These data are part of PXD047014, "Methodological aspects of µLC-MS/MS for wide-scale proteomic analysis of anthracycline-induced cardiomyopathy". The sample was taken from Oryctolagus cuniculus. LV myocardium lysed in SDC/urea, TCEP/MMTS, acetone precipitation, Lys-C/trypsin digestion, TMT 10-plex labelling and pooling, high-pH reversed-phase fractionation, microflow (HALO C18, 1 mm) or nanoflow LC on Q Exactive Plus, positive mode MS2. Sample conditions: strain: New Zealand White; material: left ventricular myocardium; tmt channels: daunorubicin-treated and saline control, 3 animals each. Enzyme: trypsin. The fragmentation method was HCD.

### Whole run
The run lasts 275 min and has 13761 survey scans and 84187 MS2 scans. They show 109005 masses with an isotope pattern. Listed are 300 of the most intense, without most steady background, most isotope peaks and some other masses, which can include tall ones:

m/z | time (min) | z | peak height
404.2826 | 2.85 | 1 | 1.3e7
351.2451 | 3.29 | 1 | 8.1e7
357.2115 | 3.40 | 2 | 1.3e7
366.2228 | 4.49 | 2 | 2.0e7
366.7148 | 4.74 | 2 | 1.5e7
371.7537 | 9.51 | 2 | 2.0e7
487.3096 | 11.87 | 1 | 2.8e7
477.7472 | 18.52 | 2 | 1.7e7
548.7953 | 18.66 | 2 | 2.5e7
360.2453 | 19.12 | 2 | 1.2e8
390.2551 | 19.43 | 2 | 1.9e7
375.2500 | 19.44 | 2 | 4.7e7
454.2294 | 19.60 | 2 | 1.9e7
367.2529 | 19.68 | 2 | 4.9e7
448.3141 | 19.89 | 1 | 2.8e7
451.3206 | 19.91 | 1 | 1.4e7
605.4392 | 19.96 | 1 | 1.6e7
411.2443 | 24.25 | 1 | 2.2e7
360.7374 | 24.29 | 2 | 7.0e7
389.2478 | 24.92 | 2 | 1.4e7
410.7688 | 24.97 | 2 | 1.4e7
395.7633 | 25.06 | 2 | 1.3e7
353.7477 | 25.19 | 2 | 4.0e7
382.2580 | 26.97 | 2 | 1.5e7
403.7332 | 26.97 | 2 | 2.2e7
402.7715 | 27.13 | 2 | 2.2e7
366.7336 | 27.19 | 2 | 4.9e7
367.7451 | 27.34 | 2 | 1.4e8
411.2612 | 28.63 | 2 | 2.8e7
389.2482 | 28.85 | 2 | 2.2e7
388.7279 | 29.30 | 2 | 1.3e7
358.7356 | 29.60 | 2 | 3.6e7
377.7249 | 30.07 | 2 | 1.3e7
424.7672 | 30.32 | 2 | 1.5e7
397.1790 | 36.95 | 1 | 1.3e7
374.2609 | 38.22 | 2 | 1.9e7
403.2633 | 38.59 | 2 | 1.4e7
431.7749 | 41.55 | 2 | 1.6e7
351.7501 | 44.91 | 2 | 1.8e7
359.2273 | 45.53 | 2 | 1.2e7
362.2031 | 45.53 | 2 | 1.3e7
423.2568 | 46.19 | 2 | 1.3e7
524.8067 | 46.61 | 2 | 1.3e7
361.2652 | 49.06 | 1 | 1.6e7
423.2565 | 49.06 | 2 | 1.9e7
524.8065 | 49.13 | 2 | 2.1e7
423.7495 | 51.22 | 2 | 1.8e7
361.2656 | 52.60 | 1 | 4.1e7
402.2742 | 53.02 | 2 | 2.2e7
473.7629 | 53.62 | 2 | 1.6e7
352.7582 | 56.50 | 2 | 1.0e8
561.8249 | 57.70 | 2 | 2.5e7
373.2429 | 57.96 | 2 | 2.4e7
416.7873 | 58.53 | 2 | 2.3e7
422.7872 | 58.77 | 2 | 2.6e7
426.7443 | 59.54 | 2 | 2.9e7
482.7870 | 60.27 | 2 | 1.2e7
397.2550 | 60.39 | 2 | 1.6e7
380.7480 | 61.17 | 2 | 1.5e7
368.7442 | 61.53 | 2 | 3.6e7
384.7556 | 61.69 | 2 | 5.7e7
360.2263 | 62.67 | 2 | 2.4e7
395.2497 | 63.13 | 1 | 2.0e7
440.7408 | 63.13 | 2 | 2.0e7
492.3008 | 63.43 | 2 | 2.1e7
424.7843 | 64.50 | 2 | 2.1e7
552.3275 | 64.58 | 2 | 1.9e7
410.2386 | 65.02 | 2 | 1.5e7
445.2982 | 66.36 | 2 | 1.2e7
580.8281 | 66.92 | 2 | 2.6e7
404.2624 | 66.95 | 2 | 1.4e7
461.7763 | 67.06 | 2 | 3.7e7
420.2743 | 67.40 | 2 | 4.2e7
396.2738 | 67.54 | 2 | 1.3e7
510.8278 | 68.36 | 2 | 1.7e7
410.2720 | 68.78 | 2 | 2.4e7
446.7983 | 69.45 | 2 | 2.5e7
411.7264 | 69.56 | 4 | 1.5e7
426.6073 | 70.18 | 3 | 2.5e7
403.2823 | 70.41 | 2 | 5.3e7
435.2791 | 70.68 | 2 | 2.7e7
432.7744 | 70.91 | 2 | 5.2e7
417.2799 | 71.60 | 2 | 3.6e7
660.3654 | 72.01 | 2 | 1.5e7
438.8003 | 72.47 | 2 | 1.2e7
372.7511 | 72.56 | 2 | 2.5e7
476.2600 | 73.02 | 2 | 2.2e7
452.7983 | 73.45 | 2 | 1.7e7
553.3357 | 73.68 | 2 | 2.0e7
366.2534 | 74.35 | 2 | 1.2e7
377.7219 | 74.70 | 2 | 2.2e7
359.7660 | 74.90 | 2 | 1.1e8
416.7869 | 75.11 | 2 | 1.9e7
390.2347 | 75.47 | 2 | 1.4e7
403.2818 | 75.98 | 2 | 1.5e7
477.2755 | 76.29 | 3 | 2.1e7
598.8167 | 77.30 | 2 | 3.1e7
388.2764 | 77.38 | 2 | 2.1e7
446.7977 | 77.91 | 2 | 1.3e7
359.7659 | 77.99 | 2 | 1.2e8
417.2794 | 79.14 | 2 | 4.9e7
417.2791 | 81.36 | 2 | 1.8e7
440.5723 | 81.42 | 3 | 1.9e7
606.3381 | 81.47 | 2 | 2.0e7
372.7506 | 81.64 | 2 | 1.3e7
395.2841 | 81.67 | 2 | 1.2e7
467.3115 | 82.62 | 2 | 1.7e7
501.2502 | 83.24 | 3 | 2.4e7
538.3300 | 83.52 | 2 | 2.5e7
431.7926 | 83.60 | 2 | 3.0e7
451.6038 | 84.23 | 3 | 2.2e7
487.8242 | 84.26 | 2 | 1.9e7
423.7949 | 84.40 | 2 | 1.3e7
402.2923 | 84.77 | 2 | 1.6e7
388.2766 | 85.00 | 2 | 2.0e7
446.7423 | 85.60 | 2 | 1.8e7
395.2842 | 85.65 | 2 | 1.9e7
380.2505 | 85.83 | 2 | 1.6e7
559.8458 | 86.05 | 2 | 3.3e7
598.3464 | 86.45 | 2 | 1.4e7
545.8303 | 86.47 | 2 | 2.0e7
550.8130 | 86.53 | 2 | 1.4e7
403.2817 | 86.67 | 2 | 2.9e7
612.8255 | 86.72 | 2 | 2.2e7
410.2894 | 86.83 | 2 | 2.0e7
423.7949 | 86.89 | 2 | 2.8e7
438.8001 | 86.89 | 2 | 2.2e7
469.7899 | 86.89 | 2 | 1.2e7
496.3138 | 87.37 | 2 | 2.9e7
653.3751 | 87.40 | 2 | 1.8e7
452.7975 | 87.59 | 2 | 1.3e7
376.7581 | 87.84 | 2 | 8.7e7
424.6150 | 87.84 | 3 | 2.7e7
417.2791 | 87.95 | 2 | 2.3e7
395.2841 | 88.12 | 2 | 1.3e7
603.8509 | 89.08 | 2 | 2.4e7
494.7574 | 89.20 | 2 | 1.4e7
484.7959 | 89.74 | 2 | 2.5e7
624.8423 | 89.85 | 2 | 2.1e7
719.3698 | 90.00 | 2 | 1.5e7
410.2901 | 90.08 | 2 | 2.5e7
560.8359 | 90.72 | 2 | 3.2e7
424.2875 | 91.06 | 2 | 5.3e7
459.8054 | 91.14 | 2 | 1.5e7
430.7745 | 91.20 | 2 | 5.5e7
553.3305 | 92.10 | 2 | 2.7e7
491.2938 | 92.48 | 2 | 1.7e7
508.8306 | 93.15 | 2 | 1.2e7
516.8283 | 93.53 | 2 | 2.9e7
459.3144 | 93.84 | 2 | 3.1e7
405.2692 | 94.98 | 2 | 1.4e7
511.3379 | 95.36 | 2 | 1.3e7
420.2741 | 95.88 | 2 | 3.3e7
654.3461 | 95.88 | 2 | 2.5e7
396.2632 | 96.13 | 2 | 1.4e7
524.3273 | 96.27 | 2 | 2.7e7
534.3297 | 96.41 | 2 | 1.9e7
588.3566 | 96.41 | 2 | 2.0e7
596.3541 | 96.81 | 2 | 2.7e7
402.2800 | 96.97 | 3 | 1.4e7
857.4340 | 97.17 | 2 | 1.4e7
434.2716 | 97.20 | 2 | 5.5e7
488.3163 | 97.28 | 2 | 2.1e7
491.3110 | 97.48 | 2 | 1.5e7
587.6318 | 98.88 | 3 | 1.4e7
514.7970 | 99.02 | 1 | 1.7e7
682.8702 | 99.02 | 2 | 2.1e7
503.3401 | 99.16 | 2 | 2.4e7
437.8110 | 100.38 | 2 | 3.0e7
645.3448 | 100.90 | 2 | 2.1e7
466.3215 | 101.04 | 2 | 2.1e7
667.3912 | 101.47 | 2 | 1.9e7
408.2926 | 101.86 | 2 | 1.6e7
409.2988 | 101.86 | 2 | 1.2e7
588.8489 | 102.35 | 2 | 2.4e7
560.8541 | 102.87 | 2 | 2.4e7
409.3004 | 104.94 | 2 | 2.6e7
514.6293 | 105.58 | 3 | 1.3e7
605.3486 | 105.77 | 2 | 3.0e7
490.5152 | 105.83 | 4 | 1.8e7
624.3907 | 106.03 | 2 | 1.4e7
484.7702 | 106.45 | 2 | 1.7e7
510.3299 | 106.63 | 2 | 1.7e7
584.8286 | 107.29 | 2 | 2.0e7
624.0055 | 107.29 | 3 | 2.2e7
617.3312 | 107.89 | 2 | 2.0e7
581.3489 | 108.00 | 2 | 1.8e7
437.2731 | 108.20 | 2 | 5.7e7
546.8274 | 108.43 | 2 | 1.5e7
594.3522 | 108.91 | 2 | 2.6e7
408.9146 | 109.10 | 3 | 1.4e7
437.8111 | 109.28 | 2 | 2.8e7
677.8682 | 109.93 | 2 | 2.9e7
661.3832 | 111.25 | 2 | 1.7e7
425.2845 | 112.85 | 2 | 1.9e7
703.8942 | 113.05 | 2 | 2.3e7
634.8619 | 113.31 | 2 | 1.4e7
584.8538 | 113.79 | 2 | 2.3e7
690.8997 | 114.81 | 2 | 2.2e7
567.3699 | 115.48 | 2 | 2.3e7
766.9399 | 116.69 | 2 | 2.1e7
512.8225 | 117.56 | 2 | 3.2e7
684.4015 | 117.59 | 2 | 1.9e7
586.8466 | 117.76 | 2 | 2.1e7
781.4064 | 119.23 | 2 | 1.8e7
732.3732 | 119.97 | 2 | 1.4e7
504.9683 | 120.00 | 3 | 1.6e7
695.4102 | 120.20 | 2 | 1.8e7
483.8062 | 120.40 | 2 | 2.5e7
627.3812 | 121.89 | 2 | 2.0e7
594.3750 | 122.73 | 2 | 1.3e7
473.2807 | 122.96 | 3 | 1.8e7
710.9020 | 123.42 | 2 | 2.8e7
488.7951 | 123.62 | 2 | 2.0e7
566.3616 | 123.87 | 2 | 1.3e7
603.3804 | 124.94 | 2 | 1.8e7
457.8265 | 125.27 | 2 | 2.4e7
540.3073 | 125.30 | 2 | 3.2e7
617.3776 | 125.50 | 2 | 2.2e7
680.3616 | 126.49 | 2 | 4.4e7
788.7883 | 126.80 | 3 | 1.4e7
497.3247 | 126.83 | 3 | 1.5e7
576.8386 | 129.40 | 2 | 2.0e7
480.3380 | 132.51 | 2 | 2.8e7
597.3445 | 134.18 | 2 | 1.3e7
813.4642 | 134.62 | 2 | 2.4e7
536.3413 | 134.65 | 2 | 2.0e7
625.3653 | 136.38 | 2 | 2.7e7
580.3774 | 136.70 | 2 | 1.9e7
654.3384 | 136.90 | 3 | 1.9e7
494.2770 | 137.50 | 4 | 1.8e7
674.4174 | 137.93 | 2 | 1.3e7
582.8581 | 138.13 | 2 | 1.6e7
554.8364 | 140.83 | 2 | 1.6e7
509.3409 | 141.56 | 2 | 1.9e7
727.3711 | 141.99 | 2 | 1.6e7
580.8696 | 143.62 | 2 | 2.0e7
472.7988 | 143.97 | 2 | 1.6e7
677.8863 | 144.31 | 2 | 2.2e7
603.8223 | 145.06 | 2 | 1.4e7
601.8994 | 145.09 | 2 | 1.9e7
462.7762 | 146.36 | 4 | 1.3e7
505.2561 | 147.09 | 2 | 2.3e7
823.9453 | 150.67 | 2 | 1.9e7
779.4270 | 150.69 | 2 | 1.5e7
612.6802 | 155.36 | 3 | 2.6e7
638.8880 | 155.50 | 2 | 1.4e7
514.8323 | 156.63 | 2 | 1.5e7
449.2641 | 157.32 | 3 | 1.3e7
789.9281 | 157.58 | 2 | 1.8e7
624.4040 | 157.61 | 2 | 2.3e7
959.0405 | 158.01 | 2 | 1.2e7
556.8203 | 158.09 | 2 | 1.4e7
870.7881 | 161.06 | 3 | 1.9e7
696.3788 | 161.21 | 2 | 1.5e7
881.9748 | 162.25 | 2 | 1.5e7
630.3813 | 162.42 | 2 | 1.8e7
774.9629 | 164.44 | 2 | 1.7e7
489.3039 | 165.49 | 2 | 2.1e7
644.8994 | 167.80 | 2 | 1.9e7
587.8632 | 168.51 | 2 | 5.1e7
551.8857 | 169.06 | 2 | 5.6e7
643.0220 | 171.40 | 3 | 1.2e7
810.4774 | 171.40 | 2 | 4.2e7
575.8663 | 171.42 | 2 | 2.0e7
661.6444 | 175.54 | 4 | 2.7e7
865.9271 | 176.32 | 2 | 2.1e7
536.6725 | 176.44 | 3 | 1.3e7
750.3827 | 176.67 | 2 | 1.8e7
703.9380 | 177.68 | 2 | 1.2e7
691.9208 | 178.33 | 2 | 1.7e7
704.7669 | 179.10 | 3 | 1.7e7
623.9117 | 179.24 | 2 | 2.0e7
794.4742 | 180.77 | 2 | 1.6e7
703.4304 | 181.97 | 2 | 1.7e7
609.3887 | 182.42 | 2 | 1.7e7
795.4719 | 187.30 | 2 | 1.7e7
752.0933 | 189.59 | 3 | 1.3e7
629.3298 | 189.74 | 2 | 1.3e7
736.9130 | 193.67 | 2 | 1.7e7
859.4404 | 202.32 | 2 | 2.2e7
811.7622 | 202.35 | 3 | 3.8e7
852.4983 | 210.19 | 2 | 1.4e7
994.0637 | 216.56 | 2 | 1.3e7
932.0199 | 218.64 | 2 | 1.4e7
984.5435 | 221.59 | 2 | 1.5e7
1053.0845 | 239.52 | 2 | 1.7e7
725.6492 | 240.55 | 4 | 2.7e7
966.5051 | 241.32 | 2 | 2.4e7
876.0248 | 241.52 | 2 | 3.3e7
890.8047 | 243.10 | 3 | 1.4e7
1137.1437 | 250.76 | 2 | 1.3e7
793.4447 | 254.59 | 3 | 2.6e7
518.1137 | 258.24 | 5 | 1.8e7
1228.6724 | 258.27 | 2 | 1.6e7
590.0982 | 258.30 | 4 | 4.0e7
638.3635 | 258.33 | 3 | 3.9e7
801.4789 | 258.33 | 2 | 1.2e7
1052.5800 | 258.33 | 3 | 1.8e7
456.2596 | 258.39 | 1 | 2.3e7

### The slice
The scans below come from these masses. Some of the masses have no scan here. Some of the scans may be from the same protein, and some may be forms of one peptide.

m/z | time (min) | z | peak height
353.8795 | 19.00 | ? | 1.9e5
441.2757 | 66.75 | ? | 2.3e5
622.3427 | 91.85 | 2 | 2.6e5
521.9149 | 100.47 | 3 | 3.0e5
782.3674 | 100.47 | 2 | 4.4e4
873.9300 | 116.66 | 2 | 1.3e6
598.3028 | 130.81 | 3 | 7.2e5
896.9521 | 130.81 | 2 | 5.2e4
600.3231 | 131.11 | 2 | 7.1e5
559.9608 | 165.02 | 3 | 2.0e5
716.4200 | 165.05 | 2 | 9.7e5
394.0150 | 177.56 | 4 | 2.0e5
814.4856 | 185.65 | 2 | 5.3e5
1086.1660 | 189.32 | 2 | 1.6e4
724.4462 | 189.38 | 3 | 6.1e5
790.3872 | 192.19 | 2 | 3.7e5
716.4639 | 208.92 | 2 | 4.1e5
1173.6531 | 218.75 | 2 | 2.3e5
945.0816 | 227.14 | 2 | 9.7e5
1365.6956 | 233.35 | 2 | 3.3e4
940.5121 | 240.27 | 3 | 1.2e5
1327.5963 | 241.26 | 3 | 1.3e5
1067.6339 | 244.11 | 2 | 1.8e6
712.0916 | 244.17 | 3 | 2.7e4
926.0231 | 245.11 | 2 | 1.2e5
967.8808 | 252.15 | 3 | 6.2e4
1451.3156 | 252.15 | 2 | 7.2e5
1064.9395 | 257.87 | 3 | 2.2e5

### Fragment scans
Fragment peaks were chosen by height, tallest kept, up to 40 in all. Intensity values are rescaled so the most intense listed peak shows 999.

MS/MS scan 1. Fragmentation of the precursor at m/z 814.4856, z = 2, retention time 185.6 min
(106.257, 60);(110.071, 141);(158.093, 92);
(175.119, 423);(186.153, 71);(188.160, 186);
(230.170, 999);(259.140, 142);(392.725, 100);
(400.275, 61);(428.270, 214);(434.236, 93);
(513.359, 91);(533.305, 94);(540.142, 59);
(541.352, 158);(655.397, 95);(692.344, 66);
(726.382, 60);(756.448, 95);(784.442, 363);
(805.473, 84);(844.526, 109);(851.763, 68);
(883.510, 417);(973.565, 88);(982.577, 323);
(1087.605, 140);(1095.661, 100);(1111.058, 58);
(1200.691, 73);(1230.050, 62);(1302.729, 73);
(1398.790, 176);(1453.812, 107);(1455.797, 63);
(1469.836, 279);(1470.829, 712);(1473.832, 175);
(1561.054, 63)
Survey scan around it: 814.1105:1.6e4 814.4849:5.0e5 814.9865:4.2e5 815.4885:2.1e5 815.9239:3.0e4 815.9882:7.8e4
Peak labels:
mz,ion
175.119,y1
434.236,y4
533.305,y5
844.526,y8
973.565,y9
1087.605,y10
1200.691,y11
428.270,b2
541.352,b3
655.397,b4
784.442,b5
883.510,b6
982.577,b7
1095.661,b8
158.093,y1-NH3
259.140,y2-NH3
400.275,a2
513.359,a3
756.448,a5
805.473,precursor-H2O++
230.170,intact tag
Suggested sequence: (tmt)-PTLNEVVIVSATR
Confidence in the match: 0.99
Protein: Acetyl-CoA acetyltransferase, mitochondrial (ACAT1, G1SIJ2)

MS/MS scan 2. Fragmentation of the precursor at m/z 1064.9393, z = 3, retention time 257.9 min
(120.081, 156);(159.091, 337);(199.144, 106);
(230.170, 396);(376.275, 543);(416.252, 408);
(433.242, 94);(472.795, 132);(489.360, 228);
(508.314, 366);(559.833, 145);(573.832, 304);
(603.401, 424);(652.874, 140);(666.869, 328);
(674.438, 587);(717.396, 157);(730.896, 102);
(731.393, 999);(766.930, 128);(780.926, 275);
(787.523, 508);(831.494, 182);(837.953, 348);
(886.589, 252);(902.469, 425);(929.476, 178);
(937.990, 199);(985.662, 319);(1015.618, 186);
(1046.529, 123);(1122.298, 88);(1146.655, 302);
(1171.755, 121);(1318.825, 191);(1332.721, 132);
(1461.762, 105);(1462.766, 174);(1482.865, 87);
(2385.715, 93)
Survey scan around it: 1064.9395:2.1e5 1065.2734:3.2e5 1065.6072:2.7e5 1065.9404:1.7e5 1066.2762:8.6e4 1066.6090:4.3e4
Peak labels:
mz,ion
376.275,y1
489.360,y2
603.401,y3
674.438,y4
787.523,y5
886.589,y6
985.662,y7
1171.755,y9
1318.825,y10
831.494,b3
416.252,b3++
472.795,b4++
1015.618,b5
508.314,b5++
1146.655,b6
573.832,b6++
1332.721,b7
666.869,b7++
1461.762,b8
731.393,b8++
780.926,b9++
837.953,b10++
902.469,b11++
937.990,b12++
929.476,b12-NH3++
1046.529,b14-NH3++
199.144,internal VV
433.242,internal FSVV
120.081,imm F
159.091,imm W
230.170,intact tag
1462.766,b8 13C
Suggested sequence: (tmt)-K(tmt)EDIAMWEVNEAFSVVVLANIK(tmt)
Confidence in the match: 0.99
Protein: Acetyl-CoA acetyltransferase, mitochondrial (ACAT1, G1SIJ2)

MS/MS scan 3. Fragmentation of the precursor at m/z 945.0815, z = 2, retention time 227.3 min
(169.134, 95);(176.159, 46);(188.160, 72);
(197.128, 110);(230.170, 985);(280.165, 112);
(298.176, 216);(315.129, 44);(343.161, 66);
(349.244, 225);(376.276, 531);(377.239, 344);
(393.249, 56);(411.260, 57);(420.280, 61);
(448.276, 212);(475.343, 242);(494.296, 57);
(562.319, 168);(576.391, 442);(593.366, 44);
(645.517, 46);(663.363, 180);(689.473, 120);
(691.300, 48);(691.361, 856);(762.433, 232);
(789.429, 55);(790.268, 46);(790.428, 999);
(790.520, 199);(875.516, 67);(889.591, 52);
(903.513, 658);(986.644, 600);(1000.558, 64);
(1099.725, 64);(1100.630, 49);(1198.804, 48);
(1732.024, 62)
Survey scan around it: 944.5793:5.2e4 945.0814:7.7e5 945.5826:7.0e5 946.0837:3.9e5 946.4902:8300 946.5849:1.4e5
Peak labels:
mz,ion
376.276,y1
475.343,y2
576.391,y3
689.473,y4
790.520,y5
889.591,y6
986.644,y7
1099.725,y8
1198.804,y9
377.239,b1
448.276,b2
562.319,b3
691.361,b4
790.428,b5
903.513,b6
1000.558,b7
349.244,a1
420.280,a2
663.363,a4
762.433,a5
875.516,a6
169.134,internal PV-CO
197.128,internal PV
280.165,internal PVT-H2O
298.176,internal PVT
315.129,internal ANE
343.161,internal NEV
411.260,internal IPVT
230.170,intact tag
Suggested sequence: (tmt)-FANEVIPVTITVK(tmt)
Confidence in the match: 0.99
Protein: Acetyl-CoA acetyltransferase, mitochondrial (ACAT1, G1SIJ2)

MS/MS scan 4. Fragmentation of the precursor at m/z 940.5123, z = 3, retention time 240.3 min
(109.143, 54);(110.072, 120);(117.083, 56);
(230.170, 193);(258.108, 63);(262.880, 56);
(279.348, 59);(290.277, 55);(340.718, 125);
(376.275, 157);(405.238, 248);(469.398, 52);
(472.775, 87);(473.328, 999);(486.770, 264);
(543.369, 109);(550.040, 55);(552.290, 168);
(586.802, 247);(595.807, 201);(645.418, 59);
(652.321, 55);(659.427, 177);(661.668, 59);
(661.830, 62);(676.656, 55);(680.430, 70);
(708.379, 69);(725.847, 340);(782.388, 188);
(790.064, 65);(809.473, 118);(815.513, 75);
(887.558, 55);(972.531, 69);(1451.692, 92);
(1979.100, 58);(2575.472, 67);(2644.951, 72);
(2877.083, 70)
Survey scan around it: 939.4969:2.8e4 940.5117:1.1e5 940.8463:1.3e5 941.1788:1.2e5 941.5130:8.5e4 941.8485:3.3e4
Peak labels:
mz,ion
376.275,y1
473.328,y2
659.427,y4
815.513,y6
543.369,b3
680.430,b4
340.718,b4++
809.473,b5
405.238,b5++
972.531,b6
486.770,b6++
552.290,b7++
595.807,b8++
725.847,b10++
782.388,b11++
586.802,b8-H2O++
652.321,b9-H2O++
258.108,internal QE
110.072,imm H
230.170,intact tag
Suggested sequence: (tmt)-LSLHEYMSMELLQEAGVSVPK(tmt)
Confidence in the match: 0.99
Protein: Succinate--CoA ligase [ADP-forming] subunit beta, mitochondrial (SUCLA2, G1U276)

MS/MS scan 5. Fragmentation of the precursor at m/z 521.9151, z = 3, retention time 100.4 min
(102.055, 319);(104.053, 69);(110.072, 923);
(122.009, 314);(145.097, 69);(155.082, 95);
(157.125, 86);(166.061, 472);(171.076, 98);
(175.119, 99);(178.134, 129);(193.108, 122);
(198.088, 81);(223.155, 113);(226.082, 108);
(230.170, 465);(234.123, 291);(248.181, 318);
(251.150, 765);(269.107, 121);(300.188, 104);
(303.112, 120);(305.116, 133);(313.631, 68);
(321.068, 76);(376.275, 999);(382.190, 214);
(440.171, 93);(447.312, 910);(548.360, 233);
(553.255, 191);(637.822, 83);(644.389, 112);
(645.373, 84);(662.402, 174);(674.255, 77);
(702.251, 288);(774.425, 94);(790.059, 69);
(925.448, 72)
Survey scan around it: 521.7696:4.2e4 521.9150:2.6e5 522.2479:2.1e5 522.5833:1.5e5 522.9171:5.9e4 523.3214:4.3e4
Peak labels:
mz,ion
376.275,y1
447.312,y2
548.360,y3
662.402,y4
251.150,b2
382.190,b3
553.255,b5
702.251,b6
644.389,y4-H2O
645.373,y4-NH3
774.425,y5-NH3
223.155,a2
674.255,a6
269.107,internal HM
303.112,internal MGN
321.068,internal GNC(mmts)
440.171,internal HMGN
102.055,imm E
104.053,imm M
110.072,imm H
230.170,intact tag
Suggested sequence: IHMGNC(mmts)AENTAK(tmt)
Confidence in the match: 0.99
Protein: Acetyl-CoA acetyltransferase, mitochondrial (ACAT1, G1SIJ2)

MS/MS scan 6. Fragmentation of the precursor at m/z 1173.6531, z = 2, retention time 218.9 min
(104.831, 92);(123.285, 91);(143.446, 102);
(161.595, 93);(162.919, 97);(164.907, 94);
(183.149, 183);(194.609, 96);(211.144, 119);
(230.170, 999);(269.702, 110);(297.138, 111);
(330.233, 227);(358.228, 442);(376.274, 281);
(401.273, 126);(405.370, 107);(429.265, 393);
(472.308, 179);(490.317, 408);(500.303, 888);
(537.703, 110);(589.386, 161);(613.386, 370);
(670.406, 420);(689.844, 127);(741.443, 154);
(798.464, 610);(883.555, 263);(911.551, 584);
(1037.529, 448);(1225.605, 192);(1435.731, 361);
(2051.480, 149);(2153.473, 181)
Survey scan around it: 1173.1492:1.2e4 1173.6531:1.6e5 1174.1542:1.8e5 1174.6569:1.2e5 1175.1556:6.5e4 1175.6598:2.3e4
Peak labels:
mz,ion
376.274,y1
490.317,y2
589.386,y3
1037.529,y7
1225.605,y9
358.228,b1
429.265,b2
500.303,b3
613.386,b4
670.406,b5
741.443,b6
798.464,b7
911.551,b8
330.233,a1
401.273,a2
472.308,a3
883.555,a8
183.149,internal LP-CO
211.144,internal LP
230.170,intact tag
Suggested sequence: (tmt)-QAALGAGLPISTPC(mmts)TTVNK(tmt)
Confidence in the match: 0.99
Protein: Acetyl-CoA acetyltransferase, mitochondrial (ACAT1, G1SIJ2)

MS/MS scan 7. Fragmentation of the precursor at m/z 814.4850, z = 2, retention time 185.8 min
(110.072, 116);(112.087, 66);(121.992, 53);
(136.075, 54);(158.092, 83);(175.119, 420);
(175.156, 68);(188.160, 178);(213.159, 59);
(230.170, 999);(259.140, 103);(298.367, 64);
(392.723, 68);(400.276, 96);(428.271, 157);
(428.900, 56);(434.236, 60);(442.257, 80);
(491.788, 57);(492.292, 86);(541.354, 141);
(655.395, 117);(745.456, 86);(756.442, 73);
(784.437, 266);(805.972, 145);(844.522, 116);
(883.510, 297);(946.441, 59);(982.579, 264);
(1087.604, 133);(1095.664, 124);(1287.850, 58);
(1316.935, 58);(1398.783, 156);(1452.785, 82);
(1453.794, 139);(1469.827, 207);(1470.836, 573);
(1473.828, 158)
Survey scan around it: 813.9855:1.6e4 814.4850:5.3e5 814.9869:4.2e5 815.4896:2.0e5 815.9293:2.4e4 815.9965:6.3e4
Same precursor as scan 1 and at about the same time. Shared peaks include scan 1's b5, b6, b7, b8, y1, y4, y8 and y10.
Peak labels:
mz,ion
175.119,y1
434.236,y4
745.456,y7
844.522,y8
1087.604,y10
428.271,b2
541.354,b3
655.395,b4
784.437,b5
883.510,b6
982.579,b7
1095.664,b8
158.092,y1-NH3
259.140,y2-NH3
400.276,a2
756.442,a5
805.972,precursor-NH3++
213.159,internal VI
112.087,imm R-NH3
230.170,intact tag
Suggested sequence: (tmt)-PTLNEVVIVSATR
Confidence in the match: 0.99
Protein: Acetyl-CoA acetyltransferase, mitochondrial (ACAT1, G1SIJ2)

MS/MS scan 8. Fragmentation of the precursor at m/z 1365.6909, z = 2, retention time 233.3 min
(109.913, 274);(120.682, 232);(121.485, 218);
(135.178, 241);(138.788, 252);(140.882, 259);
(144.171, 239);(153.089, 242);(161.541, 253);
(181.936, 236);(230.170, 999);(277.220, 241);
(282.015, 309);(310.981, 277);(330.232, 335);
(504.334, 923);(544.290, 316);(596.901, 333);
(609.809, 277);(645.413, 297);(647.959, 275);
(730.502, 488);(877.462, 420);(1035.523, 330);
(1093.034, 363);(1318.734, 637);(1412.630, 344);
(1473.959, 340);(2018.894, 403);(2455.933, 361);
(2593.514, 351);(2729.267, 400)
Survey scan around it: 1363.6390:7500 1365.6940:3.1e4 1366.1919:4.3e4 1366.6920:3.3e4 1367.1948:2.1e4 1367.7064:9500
Peak labels:
mz,ion
504.334,y2
730.502,y4
1318.734,y12
544.290,b3
877.462,b6
1035.523,b8
1412.630,b11
330.232,a1
230.170,intact tag
Suggested sequence: (tmt)-QGEYGLASIC(mmts)N(deam)GGGGASAMLIQK(tmt)
Confidence in the match: 0.80
Alternatives: none of these, 0.20
Protein: Acetyl-CoA acetyltransferase, mitochondrial (ACAT1, G1SIJ2), if the peptide is right

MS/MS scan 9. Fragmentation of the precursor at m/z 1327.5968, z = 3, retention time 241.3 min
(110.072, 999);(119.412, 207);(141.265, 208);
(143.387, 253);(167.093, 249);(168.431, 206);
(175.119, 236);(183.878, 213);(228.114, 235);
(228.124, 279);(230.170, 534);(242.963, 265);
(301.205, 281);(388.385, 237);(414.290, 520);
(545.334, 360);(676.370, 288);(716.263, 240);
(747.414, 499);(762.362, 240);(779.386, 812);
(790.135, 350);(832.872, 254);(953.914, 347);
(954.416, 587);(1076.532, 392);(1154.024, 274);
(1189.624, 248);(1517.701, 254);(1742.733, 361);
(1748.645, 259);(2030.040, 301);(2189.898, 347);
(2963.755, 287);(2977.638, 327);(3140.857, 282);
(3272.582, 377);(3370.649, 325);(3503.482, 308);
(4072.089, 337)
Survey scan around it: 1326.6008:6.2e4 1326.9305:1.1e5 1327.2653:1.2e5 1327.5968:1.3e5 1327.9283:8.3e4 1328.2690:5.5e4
Peak labels:
mz,ion
175.119,y1
779.386,y6
301.205,b1
414.290,b2
545.334,b3
676.370,b4
747.414,b5
1076.532,b8
1189.624,b9
953.914,b15++
1154.024,b19++
762.362,y6-NH3
110.072,imm H
230.170,intact tag
954.416,b15++ 13C
Suggested sequence: (tmt)-AIMMASQNLMC(mmts)GHQDVMVAGGMESMSNVPYVMNR picked at isotope +3
Confidence in the match: 0.85
Alternatives: none of these, 0.15
Protein: Acetyl-CoA acetyltransferase, mitochondrial (ACAT1, G1SIJ2)

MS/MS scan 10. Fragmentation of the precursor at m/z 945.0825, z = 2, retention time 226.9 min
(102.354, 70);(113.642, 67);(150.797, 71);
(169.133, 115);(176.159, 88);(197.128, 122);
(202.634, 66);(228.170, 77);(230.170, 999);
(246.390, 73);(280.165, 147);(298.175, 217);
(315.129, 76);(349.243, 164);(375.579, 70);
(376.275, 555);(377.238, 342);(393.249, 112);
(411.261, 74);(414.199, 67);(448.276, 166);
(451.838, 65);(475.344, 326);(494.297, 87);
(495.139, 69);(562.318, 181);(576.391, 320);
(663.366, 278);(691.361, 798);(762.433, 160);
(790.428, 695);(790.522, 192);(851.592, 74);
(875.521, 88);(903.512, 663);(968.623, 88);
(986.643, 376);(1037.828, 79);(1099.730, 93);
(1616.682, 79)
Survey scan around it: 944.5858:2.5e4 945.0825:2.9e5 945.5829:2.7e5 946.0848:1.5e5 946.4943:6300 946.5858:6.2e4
The same precursor as scan 3 and at about the same time. Recurring here: that scan's b5, b6, y1, y2, y3, y5, y7 and y8.
Peak labels:
mz,ion
376.275,y1
475.344,y2
576.391,y3
790.522,y5
986.643,y7
1099.730,y8
377.238,b1
448.276,b2
562.318,b3
691.361,b4
790.428,b5
903.512,b6
968.623,y7-H2O
349.243,a1
663.366,a4
762.433,a5
875.521,a6
169.133,internal PV-CO
197.128,internal PV
280.165,internal PVT-H2O
298.175,internal PVT
315.129,internal ANE
411.261,internal IPVT
414.199,internal ANEV
230.170,intact tag
Suggested sequence: (tmt)-FANEVIPVTITVK(tmt)
Confidence in the match: 0.99
Protein: Acetyl-CoA acetyltransferase, mitochondrial (ACAT1, G1SIJ2)

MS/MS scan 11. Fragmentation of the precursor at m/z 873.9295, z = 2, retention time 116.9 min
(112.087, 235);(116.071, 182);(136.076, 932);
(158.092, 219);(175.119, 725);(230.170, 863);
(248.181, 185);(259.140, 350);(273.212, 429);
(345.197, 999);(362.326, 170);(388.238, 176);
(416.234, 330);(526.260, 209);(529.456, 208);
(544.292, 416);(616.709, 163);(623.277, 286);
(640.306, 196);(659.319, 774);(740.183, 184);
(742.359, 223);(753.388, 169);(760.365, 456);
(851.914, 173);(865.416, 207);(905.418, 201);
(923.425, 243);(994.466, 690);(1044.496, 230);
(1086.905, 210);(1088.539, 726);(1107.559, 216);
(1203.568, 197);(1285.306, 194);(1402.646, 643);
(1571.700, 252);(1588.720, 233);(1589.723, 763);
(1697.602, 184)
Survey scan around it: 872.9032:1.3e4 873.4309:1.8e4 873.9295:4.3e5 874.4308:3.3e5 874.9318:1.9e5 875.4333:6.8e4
Peak labels:
mz,ion
175.119,y1
526.260,y4
640.306,y5
753.388,y6
1088.539,y9
1203.568,y10
1402.646,y12
345.197,b1
416.234,b2
544.292,b3
659.319,b4
760.365,b5
923.425,b6
994.466,b7
1107.559,b8
158.092,y1-NH3
259.140,y2-NH3
623.277,y5-NH3
742.359,b5-H2O
905.418,b6-H2O
388.238,a2
865.416,precursor-NH3++
112.087,imm R-NH3
136.076,imm Y
230.170,intact tag
Suggested sequence: (tmt)-DAQDTYAINSYTR
Confidence in the match: 0.99
Protein: Acetyl-CoA acetyltransferase, mitochondrial (ACAT1, G1SIJ2)

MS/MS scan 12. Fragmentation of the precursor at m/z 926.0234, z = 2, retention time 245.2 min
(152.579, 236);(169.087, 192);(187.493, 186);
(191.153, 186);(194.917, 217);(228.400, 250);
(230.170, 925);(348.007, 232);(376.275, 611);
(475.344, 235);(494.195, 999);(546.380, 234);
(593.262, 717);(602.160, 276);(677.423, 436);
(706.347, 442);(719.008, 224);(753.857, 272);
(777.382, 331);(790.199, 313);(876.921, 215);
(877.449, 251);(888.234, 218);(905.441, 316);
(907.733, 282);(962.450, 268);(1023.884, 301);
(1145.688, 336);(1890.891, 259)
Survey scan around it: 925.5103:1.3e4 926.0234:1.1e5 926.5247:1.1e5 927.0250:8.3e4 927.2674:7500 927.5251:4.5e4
Peak labels:
mz,ion
376.275,y1
475.344,y2
546.380,y3
677.423,y4
1145.688,y9
494.195,b2
593.262,b3
706.347,b4
777.382,b5
905.441,b6
877.449,a6
230.170,intact tag
Suggested sequence: (tmt)-C(mmts)DVIAQGIVMAVK(tmt)
Confidence in the match: 0.99
Protein: Succinate--CoA ligase [ADP-forming] subunit beta, mitochondrial (SUCLA2, G1U276)

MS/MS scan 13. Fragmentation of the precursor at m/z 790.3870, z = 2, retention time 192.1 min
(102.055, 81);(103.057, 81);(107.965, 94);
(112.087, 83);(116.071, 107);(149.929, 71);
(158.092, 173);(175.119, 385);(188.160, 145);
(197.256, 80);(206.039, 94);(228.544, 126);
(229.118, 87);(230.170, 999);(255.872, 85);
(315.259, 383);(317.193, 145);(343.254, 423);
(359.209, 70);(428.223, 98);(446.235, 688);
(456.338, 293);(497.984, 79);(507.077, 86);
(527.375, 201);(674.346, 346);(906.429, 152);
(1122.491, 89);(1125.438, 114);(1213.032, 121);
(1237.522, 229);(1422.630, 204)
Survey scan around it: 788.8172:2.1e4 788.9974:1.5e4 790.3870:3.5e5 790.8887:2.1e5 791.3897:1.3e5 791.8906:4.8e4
Peak labels:
mz,ion
175.119,y1
317.193,y3
446.235,y4
674.346,y6
1237.522,y11
343.254,b1
456.338,b2
527.375,b3
906.429,b6
158.092,y1-NH3
428.223,y4-H2O
315.259,a1
229.118,internal DL
102.055,imm E
112.087,imm R-NH3
230.170,intact tag
Suggested sequence: (tmt)-ILAC(mmts)DDLDEAAR
Confidence in the match: 0.99
Protein: Succinate--CoA ligase [ADP-forming] subunit beta, mitochondrial (SUCLA2, G1U276)

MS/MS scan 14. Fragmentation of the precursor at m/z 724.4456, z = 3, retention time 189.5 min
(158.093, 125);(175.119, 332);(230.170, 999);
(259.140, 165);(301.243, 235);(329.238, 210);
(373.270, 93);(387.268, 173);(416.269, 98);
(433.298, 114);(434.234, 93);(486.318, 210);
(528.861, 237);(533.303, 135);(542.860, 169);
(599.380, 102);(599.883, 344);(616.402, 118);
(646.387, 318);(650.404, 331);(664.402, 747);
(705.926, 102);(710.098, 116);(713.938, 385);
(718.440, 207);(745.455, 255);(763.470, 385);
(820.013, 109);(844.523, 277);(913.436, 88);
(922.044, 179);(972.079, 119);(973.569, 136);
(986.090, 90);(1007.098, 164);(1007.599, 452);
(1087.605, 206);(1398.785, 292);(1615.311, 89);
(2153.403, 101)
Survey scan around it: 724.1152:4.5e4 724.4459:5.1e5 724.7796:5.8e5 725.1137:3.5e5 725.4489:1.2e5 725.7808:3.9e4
Relative to scan 1, the neutral mass is about 543.36 Da heavier. Recurring here: scan 1's y1, y4, y5, y8, y9 and y10.
Peak labels:
mz,ion
175.119,y1
434.234,y4
533.303,y5
646.387,y6
745.455,y7
844.523,y8
973.569,y9
1087.605,y10
1398.785,y13
922.044,y15++
329.238,b1
416.269,b2
387.268,b3++
486.318,b5++
542.860,b6++
599.883,b7++
664.402,b8++
713.938,b9++
763.470,b10++
820.013,b11++
158.093,y1-NH3
259.140,y2-NH3
301.243,a1
718.440,precursor-H2O+++
230.170,intact tag
Suggested sequence: (tmt)-VSK(tmt)PTLNEVVIVSATR
Confidence in the match: 0.99
Protein: Acetyl-CoA acetyltransferase, mitochondrial (ACAT1, G1SIJ2)

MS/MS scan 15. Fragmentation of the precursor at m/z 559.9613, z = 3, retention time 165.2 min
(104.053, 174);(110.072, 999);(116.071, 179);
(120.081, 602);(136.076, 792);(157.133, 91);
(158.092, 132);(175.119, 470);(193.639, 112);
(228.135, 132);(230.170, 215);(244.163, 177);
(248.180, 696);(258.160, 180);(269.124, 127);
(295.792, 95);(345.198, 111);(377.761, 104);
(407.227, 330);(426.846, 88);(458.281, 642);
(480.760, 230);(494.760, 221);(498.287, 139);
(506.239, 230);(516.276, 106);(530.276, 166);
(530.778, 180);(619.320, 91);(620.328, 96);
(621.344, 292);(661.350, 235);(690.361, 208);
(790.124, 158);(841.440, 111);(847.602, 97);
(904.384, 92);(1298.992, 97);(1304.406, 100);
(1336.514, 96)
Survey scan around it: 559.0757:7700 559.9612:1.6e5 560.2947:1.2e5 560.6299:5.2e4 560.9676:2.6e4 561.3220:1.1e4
Peak labels:
mz,ion
175.119,y1
506.239,y4
619.320,y5
690.361,y6
193.639,b1++
258.160,b2++
841.440,b4
494.760,b5++
530.276,b6++
158.092,y1-NH3
498.287,b2-NH3
661.350,b3-NH3
104.053,imm M
120.081,imm F
136.076,imm Y
230.170,intact tag
530.778,b6++ 13C
Suggested sequence: (tmt)-REYYFAIAMER
Confidence in the match: 0.99
Protein: Succinate--CoA ligase [ADP-forming] subunit beta, mitochondrial (SUCLA2, G1U276)

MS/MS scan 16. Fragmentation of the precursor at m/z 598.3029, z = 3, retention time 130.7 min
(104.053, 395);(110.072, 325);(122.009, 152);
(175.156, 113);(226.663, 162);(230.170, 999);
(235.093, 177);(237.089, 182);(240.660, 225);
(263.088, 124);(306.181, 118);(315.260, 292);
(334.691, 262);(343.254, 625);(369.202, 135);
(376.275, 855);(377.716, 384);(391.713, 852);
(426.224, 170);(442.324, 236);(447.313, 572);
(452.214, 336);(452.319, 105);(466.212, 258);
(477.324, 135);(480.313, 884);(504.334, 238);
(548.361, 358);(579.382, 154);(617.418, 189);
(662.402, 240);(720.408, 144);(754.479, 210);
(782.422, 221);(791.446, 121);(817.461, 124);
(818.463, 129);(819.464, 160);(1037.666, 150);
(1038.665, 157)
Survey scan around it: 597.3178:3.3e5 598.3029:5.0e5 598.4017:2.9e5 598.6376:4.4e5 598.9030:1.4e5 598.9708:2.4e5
Against scan 5, the neutral mass is about 229.16 Da heavier. Shared peaks include scan 5's y1, y2, y3 and y4. Moved by the same mass: that scan's b2 to 480.313, b5 to 782.422.
Peak labels:
mz,ion
376.275,y1
447.313,y2
548.361,y3
662.402,y4
791.446,y5
343.254,b1
480.313,b2
240.660,b2++
306.181,b3++
334.691,b4++
782.422,b5
391.713,b5++
466.212,b6++
315.260,a1
452.319,a2
104.053,imm M
110.072,imm H
230.170,intact tag
Suggested sequence: (tmt)-IHMGNC(mmts)AENTAK(tmt)
Confidence in the match: 0.99
Protein: Acetyl-CoA acetyltransferase, mitochondrial (ACAT1, G1SIJ2)

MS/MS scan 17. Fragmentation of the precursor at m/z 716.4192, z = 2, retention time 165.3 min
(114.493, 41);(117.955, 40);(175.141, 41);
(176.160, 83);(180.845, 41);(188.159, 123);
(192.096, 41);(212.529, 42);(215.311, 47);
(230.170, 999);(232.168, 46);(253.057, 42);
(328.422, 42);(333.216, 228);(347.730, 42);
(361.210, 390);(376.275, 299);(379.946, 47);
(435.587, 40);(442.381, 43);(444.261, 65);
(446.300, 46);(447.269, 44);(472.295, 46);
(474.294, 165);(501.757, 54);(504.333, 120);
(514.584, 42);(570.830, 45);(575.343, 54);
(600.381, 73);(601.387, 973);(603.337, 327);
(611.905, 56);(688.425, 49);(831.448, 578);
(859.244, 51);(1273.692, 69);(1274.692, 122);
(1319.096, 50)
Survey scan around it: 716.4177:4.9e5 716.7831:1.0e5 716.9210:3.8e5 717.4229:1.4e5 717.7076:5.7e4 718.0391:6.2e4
Peak labels:
mz,ion
376.275,y1
504.333,y2
601.387,y3
361.210,b1
474.294,b2
603.337,b3
831.448,b5
333.216,a1
446.300,a2
575.343,a3
230.170,intact tag
Suggested sequence: (tmt)-MLEIDPQK(tmt)
Confidence in the match: 0.99
Protein: Acetyl-CoA acetyltransferase, mitochondrial (ACAT1, G1SIJ2)

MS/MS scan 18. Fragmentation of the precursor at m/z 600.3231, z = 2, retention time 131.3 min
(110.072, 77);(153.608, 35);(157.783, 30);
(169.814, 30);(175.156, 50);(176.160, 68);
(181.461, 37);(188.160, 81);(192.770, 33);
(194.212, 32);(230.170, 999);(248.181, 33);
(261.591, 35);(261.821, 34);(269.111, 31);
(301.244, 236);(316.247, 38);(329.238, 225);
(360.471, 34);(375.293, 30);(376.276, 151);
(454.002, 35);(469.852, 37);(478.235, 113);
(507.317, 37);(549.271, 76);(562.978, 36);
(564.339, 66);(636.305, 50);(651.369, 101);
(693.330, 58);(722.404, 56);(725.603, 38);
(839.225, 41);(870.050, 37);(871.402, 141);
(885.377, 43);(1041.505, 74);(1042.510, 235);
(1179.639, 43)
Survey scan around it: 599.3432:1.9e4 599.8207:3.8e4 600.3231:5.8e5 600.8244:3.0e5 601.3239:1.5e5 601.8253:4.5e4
Peak labels:
mz,ion
376.276,y1
507.317,y2
564.339,y3
651.369,y4
722.404,y5
871.402,y6
329.238,b1
478.235,b2
549.271,b3
636.305,b4
693.330,b5
301.244,a1
230.170,intact tag
Suggested sequence: (tmt)-VC(mmts)ASGMK(tmt)
Confidence in the match: 0.99
Protein: Acetyl-CoA acetyltransferase, mitochondrial (ACAT1, G1SIJ2)

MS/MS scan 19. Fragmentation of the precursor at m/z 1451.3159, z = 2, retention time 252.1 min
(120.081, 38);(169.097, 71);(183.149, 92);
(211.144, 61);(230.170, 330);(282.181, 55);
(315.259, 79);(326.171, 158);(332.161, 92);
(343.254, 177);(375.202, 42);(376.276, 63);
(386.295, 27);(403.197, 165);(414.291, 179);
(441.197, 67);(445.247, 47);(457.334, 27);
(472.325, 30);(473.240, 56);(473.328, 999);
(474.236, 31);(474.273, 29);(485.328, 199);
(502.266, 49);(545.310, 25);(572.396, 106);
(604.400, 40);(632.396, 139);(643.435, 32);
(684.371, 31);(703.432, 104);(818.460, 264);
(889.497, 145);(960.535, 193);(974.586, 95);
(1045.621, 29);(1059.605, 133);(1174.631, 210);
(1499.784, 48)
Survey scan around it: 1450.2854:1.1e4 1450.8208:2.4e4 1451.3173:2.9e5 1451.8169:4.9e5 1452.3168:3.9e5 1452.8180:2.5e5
Peak labels:
mz,ion
376.276,y1
473.328,y2
572.396,y3
643.435,y4
974.586,y7
1045.621,y8
343.254,b1
414.291,b2
485.328,b3
632.396,b4
703.432,b5
818.460,b6
889.497,b7
960.535,b8
1059.605,b9
1174.631,b10
1499.784,b13
315.259,a1
386.295,a2
457.334,a3
604.400,a4
169.097,internal AP
183.149,internal PI-CO
211.144,internal PI
282.181,internal PIA
326.171,internal DPI
332.161,internal PAY
403.197,internal APAY
441.197,internal DPID
473.240,internal PIDF
502.266,internal PAYAV
120.081,imm F
230.170,intact tag
Suggested sequence: (tmt)-IAAFADAAVDPIDFPIAPAYAVPK(tmt)
Confidence in the match: 0.99
Protein: Acetyl-CoA acetyltransferase, mitochondrial (ACAT1, G1SIJ2)

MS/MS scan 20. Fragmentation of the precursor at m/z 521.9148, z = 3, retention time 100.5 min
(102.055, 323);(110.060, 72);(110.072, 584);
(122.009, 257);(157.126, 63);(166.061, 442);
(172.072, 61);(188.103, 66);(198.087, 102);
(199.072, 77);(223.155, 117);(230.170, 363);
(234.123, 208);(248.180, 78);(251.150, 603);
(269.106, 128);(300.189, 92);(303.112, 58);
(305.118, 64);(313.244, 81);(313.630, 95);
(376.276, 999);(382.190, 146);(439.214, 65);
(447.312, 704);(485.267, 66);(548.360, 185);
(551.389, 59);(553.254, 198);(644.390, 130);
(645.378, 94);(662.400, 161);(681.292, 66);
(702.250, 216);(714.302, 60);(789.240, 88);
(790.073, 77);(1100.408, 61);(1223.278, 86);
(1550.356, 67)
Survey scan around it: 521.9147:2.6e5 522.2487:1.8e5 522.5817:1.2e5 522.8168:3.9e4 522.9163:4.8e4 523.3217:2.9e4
Same precursor as scan 5 and at about the same time. The peaks in common include that scan's b2, b3, b5, b6, y1, y2, y3 and y4.
Peak labels:
mz,ion
376.276,y1
447.312,y2
548.360,y3
662.400,y4
251.150,b2
382.190,b3
439.214,b4
553.254,b5
702.250,b6
644.390,y4-H2O
645.378,y4-NH3
223.155,a2
172.072,internal GN
269.106,internal HM
303.112,internal MGN
102.055,imm E
110.072,imm H
230.170,intact tag
Suggested sequence: IHMGNC(mmts)AENTAK(tmt)
Confidence in the match: 0.99
Protein: Acetyl-CoA acetyltransferase, mitochondrial (ACAT1, G1SIJ2)

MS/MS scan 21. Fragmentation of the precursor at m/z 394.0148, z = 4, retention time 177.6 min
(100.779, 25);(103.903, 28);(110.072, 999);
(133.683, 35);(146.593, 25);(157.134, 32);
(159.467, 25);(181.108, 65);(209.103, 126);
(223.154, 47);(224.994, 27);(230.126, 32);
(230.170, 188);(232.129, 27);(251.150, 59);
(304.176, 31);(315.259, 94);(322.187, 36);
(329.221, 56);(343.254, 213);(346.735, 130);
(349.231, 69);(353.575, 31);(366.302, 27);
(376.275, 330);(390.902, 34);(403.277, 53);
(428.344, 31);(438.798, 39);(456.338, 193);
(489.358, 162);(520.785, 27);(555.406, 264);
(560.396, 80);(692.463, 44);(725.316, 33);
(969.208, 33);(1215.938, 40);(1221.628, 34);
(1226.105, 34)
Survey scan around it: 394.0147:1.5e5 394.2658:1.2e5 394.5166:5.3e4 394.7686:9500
Peak labels:
mz,ion
376.275,y1
489.358,y2
560.396,y3
349.231,y4++
343.254,b1
456.338,b2
555.406,b3
692.463,b4
346.735,b4++
403.277,b5++
438.798,b6++
315.259,a1
428.344,a2
181.108,internal AH-CO
209.103,internal AH
223.154,internal HL-CO
251.150,internal HL
322.187,internal HLA
110.072,imm H
230.170,intact tag
Suggested sequence: (tmt)-IIVHLAHALK(tmt)
Confidence in the match: 0.99
Protein: Acetyl-CoA acetyltransferase, mitochondrial (ACAT1, G1SIJ2)

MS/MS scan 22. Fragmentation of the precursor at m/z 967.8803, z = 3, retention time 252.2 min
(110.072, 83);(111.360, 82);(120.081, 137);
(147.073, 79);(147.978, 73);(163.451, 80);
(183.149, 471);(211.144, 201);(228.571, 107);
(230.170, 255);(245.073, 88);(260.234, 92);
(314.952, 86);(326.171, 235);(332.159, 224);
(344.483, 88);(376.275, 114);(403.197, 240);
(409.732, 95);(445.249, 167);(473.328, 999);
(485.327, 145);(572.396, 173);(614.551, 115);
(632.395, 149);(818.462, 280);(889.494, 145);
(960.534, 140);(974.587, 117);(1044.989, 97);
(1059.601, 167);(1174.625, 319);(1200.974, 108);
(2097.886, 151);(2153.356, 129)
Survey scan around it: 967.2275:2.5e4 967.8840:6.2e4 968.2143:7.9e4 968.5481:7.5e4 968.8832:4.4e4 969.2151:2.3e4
The same neutral mass as scan 19, in a different charge state and at about the same time. The peaks in common include scan 19's b7, b8, b9, b10, y1, y2, y3 and y7.
Peak labels:
mz,ion
376.275,y1
473.328,y2
572.396,y3
974.587,y7
485.327,b3
632.395,b4
818.462,b6
889.494,b7
960.534,b8
1059.601,b9
1174.625,b10
183.149,internal PI-CO
211.144,internal PI
326.171,internal DPI
332.159,internal PAY
403.197,internal APAY
120.081,imm F
230.170,intact tag
Suggested sequence: (tmt)-IAAFADAAVDPIDFPIAPAYAVPK(tmt)
Confidence in the match: 0.90
Protein: Acetyl-CoA acetyltransferase, mitochondrial (ACAT1, G1SIJ2)

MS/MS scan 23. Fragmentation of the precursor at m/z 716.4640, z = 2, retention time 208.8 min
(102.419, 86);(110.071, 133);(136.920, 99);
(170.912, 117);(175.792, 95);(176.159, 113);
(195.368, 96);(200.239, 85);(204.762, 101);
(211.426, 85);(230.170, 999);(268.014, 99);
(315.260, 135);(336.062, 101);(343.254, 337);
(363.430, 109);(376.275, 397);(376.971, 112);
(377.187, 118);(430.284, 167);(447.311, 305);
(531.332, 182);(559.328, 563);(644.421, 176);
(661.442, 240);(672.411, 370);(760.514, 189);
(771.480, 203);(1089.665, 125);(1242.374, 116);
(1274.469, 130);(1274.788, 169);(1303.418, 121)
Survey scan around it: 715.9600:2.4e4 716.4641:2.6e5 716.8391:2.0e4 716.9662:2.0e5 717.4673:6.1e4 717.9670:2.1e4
Peak labels:
mz,ion
376.275,y1
447.311,y2
661.442,y4
760.514,y5
1089.665,y8
343.254,b1
430.284,b2
559.328,b3
672.411,b4
771.480,b5
644.421,y4-NH3
315.260,a1
531.332,a3
230.170,intact tag
Suggested sequence: (tmt)-LSEIVTLAK(tmt)
Confidence in the match: 0.99
Protein: Succinate--CoA ligase [ADP-forming] subunit beta, mitochondrial (SUCLA2, G1U276)

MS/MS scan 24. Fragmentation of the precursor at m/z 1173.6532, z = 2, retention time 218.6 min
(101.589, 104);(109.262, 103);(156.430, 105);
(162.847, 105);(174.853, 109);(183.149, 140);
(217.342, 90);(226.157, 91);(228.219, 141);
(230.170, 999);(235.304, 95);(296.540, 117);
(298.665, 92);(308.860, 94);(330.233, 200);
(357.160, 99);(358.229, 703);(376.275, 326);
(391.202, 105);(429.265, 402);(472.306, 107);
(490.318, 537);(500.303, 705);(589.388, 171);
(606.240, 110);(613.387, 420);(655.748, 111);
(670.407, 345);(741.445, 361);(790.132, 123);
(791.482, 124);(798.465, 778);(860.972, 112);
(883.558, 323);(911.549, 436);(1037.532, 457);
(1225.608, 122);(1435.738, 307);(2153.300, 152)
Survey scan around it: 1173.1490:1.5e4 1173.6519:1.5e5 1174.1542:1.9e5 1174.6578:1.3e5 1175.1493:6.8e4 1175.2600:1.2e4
The same precursor as scan 6 and at about the same time. Shared peaks include that scan's b6, b7, b8, y1, y2, y3, y7 and y9.
Peak labels:
mz,ion
376.275,y1
490.318,y2
589.388,y3
791.482,y5
1037.532,y7
1225.608,y9
1435.738,y11
358.229,b1
429.265,b2
500.303,b3
613.387,b4
670.407,b5
741.445,b6
798.465,b7
911.549,b8
330.233,a1
472.306,a3
883.558,a8
230.170,intact tag
Suggested sequence: (tmt)-QAALGAGLPISTPC(mmts)TTVNK(tmt)
Confidence in the match: 0.99
Protein: Acetyl-CoA acetyltransferase, mitochondrial (ACAT1, G1SIJ2)

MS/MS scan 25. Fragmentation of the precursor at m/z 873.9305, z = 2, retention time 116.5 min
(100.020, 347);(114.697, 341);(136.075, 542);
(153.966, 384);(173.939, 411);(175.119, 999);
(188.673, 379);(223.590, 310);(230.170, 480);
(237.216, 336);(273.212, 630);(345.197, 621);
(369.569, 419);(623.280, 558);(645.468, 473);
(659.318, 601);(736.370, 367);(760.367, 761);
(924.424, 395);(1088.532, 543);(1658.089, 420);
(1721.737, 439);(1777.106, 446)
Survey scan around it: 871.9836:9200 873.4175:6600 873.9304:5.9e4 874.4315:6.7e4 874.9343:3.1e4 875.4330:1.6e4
The same precursor as scan 11 and at about the same time. The peaks in common include that scan's b1, b4, b5, y1 and y9.
Peak labels:
mz,ion
175.119,y1
1088.532,y9
345.197,b1
659.318,b4
760.367,b5
623.280,y5-NH3
136.075,imm Y
230.170,intact tag
Suggested sequence: (tmt)-DAQDTYAINSYTR
Confidence in the match: 0.90
Protein: Acetyl-CoA acetyltransferase, mitochondrial (ACAT1, G1SIJ2)

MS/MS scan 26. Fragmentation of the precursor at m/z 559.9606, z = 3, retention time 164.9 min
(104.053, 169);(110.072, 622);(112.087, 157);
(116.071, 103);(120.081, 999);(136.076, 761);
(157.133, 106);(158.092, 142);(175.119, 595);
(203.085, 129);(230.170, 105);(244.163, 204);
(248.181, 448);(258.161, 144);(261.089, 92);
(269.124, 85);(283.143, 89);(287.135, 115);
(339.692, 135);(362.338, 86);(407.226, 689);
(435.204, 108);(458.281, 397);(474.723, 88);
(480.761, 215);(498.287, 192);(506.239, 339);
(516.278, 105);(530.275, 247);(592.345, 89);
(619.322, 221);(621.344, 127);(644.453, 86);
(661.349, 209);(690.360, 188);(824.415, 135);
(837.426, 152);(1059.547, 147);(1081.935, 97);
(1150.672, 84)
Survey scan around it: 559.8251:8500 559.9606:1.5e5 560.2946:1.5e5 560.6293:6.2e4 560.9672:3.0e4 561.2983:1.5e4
The same precursor as scan 15 and at about the same time. The peaks in common include that scan's b2++, b6++, y1, y4, y5 and y6.
Peak labels:
mz,ion
175.119,y1
435.204,y3
506.239,y4
619.322,y5
690.360,y6
837.426,y7
258.161,b2++
339.692,b3++
1059.547,b6
530.275,b6++
158.092,y1-NH3
287.135,y2-NH3
498.287,b2-NH3
661.349,b3-NH3
824.415,b4-NH3
203.085,internal AM
261.089,internal ME
104.053,imm M
112.087,imm R-NH3
120.081,imm F
136.076,imm Y
230.170,intact tag
Suggested sequence: (tmt)-REYYFAIAMER
Confidence in the match: 0.99
Protein: Succinate--CoA ligase [ADP-forming] subunit beta, mitochondrial (SUCLA2, G1U276)

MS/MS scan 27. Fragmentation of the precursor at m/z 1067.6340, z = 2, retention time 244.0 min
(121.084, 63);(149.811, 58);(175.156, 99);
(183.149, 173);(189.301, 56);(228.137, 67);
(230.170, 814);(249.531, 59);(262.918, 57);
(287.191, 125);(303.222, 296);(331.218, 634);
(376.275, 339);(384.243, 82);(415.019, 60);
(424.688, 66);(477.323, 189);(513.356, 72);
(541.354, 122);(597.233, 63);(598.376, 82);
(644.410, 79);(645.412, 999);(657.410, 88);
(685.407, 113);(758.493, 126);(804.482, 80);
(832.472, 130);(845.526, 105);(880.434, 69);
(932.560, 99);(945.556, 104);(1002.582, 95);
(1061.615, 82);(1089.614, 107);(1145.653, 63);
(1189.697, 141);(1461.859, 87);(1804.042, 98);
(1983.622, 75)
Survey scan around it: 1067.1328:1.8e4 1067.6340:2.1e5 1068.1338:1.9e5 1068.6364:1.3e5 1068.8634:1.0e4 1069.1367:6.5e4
Peak labels:
mz,ion
376.275,y1
477.323,y2
645.412,y4
758.493,y5
845.526,y6
932.560,y7
1189.697,y10
1804.042,y16
331.218,b1
541.354,b3
598.376,b4
685.407,b5
832.472,b6
945.556,b7
1002.582,b8
1089.614,b9
303.222,a1
513.356,a3
657.410,a5
804.482,a6
1061.615,a9
230.170,intact tag
Suggested sequence: (tmt)-TPIGSFLGSLSSLPATK(tmt)
Confidence in the match: 0.99
Protein: Acetyl-CoA acetyltransferase, mitochondrial (ACAT1, G1SIJ2)

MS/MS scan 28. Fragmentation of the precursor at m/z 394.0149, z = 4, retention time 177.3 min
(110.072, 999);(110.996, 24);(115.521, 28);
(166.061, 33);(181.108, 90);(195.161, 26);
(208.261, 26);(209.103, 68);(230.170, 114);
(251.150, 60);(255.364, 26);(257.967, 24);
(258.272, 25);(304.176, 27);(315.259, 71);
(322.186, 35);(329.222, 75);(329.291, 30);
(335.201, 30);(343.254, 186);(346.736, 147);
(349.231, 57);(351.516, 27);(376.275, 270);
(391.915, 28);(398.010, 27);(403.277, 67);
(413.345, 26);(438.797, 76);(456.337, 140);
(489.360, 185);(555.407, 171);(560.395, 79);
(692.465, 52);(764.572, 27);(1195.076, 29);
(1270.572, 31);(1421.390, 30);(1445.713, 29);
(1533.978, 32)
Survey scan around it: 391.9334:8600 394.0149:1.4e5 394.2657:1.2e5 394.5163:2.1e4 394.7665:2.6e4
The same precursor as scan 21 and at about the same time. Recurring here: scan 21's b4, b4++, b5++, b6++, y1, y2, y3 and y4++.
Peak labels:
mz,ion
376.275,y1
489.360,y2
560.395,y3
349.231,y4++
343.254,b1
456.337,b2
555.407,b3
692.465,b4
346.736,b4++
403.277,b5++
438.797,b6++
315.259,a1
181.108,internal AH-CO
209.103,internal AH
251.150,internal HL
322.186,internal HLA
110.072,imm H
230.170,intact tag
Suggested sequence: (tmt)-IIVHLAHALK(tmt)
Confidence in the match: 0.99
Protein: Acetyl-CoA acetyltransferase, mitochondrial (ACAT1, G1SIJ2)

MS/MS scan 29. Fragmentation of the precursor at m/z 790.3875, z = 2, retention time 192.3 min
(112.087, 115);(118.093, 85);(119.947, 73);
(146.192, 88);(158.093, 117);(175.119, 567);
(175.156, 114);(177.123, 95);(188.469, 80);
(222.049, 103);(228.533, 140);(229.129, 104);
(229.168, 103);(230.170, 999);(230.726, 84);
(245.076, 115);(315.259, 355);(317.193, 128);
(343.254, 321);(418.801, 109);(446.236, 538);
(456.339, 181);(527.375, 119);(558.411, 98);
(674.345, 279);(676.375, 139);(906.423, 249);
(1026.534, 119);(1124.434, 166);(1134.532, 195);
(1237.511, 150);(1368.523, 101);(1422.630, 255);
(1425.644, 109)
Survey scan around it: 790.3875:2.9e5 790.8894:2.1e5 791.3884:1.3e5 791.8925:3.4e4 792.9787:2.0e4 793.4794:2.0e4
The same precursor as scan 13 and at about the same time. Shared peaks include that scan's b2, b3, b6, y1, y3, y4, y6 and y11.
Peak labels:
mz,ion
175.119,y1
317.193,y3
446.236,y4
674.345,y6
1124.434,y10
1237.511,y11
343.254,b1
456.339,b2
527.375,b3
676.375,b4
906.423,b6
1134.532,b8
158.093,y1-NH3
229.129,y2-NH3
315.259,a1
245.076,internal DE
112.087,imm R-NH3
230.170,intact tag
Suggested sequence: (tmt)-ILAC(mmts)DDLDEAAR
Confidence in the match: 0.99
Protein: Succinate--CoA ligase [ADP-forming] subunit beta, mitochondrial (SUCLA2, G1U276)

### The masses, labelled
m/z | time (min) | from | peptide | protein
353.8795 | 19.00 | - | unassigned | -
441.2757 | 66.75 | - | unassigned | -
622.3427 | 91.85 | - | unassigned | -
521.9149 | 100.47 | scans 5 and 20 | IHMGNC(mmts)AENTAK(tmt) | ACAT1
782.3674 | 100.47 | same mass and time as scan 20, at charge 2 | IHMGNC(mmts)AENTAK(tmt) | ACAT1
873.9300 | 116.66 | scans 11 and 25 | (tmt)-DAQDTYAINSYTR | ACAT1
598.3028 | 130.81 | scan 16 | (tmt)-IHMGNC(mmts)AENTAK(tmt) | ACAT1
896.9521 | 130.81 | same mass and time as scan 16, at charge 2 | (tmt)-IHMGNC(mmts)AENTAK(tmt) | ACAT1
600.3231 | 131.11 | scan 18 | (tmt)-VC(mmts)ASGMK(tmt) | ACAT1
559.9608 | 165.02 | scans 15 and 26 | (tmt)-REYYFAIAMER | SUCLA2
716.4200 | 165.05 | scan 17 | (tmt)-MLEIDPQK(tmt) | ACAT1
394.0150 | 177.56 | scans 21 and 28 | (tmt)-IIVHLAHALK(tmt) | ACAT1
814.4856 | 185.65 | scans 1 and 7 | (tmt)-PTLNEVVIVSATR | ACAT1
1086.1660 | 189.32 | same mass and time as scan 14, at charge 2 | (tmt)-VSK(tmt)PTLNEVVIVSATR | ACAT1
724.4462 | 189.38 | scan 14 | (tmt)-VSK(tmt)PTLNEVVIVSATR | ACAT1
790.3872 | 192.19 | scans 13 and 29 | (tmt)-ILAC(mmts)DDLDEAAR | SUCLA2
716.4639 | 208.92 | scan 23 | (tmt)-LSEIVTLAK(tmt) | SUCLA2
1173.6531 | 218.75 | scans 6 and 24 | (tmt)-QAALGAGLPISTPC(mmts)TTVNK(tmt) | ACAT1
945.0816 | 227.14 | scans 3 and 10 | (tmt)-FANEVIPVTITVK(tmt) | ACAT1
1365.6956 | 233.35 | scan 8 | (tmt)-QGEYGLASIC(mmts)N(deam)GGGGASAMLIQK(tmt) (uncertain) | ACAT1, if the peptide is right
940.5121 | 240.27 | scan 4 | (tmt)-LSLHEYMSMELLQEAGVSVPK(tmt) | SUCLA2
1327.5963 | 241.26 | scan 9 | (tmt)-AIMMASQNLMC(mmts)GHQDVMVAGGMESMSNVPYVMNR picked at isotope +3 | ACAT1
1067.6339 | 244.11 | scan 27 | (tmt)-TPIGSFLGSLSSLPATK(tmt) | ACAT1
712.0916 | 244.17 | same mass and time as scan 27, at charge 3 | (tmt)-TPIGSFLGSLSSLPATK(tmt) | ACAT1
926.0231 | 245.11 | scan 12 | (tmt)-C(mmts)DVIAQGIVMAVK(tmt) | SUCLA2
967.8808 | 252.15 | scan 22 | (tmt)-IAAFADAAVDPIDFPIAPAYAVPK(tmt) | ACAT1
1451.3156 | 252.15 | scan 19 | (tmt)-IAAFADAAVDPIDFPIAPAYAVPK(tmt) | ACAT1
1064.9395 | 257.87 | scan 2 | (tmt)-K(tmt)EDIAMWEVNEAFSVVVLANIK(tmt) | ACAT1

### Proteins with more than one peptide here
- Scans 1, 2, 3, 5, 6, 7, 9, 10, 11, 14, 16, 17, 18, 19, 20, 21, 22, 24, 25, 27 and 28: 13 peptides of Acetyl-CoA acetyltransferase, mitochondrial (ACAT1, G1SIJ2). These scans cover residues 34-66, 106-165, 191-202, 209-221, 231-243, 312-335, 344-373 and 394-403 of its 427 residues. Scan 8 may belong here too.
- Scans 4, 12, 13, 15, 23, 26 and 29: 5 peptides of Succinate--CoA ligase [ADP-forming] subunit beta, mitochondrial (SUCLA2, G1U276). These scans cover residues 131-151, 243-253, 462-474, 505-516 and 521-529 of its 541 residues.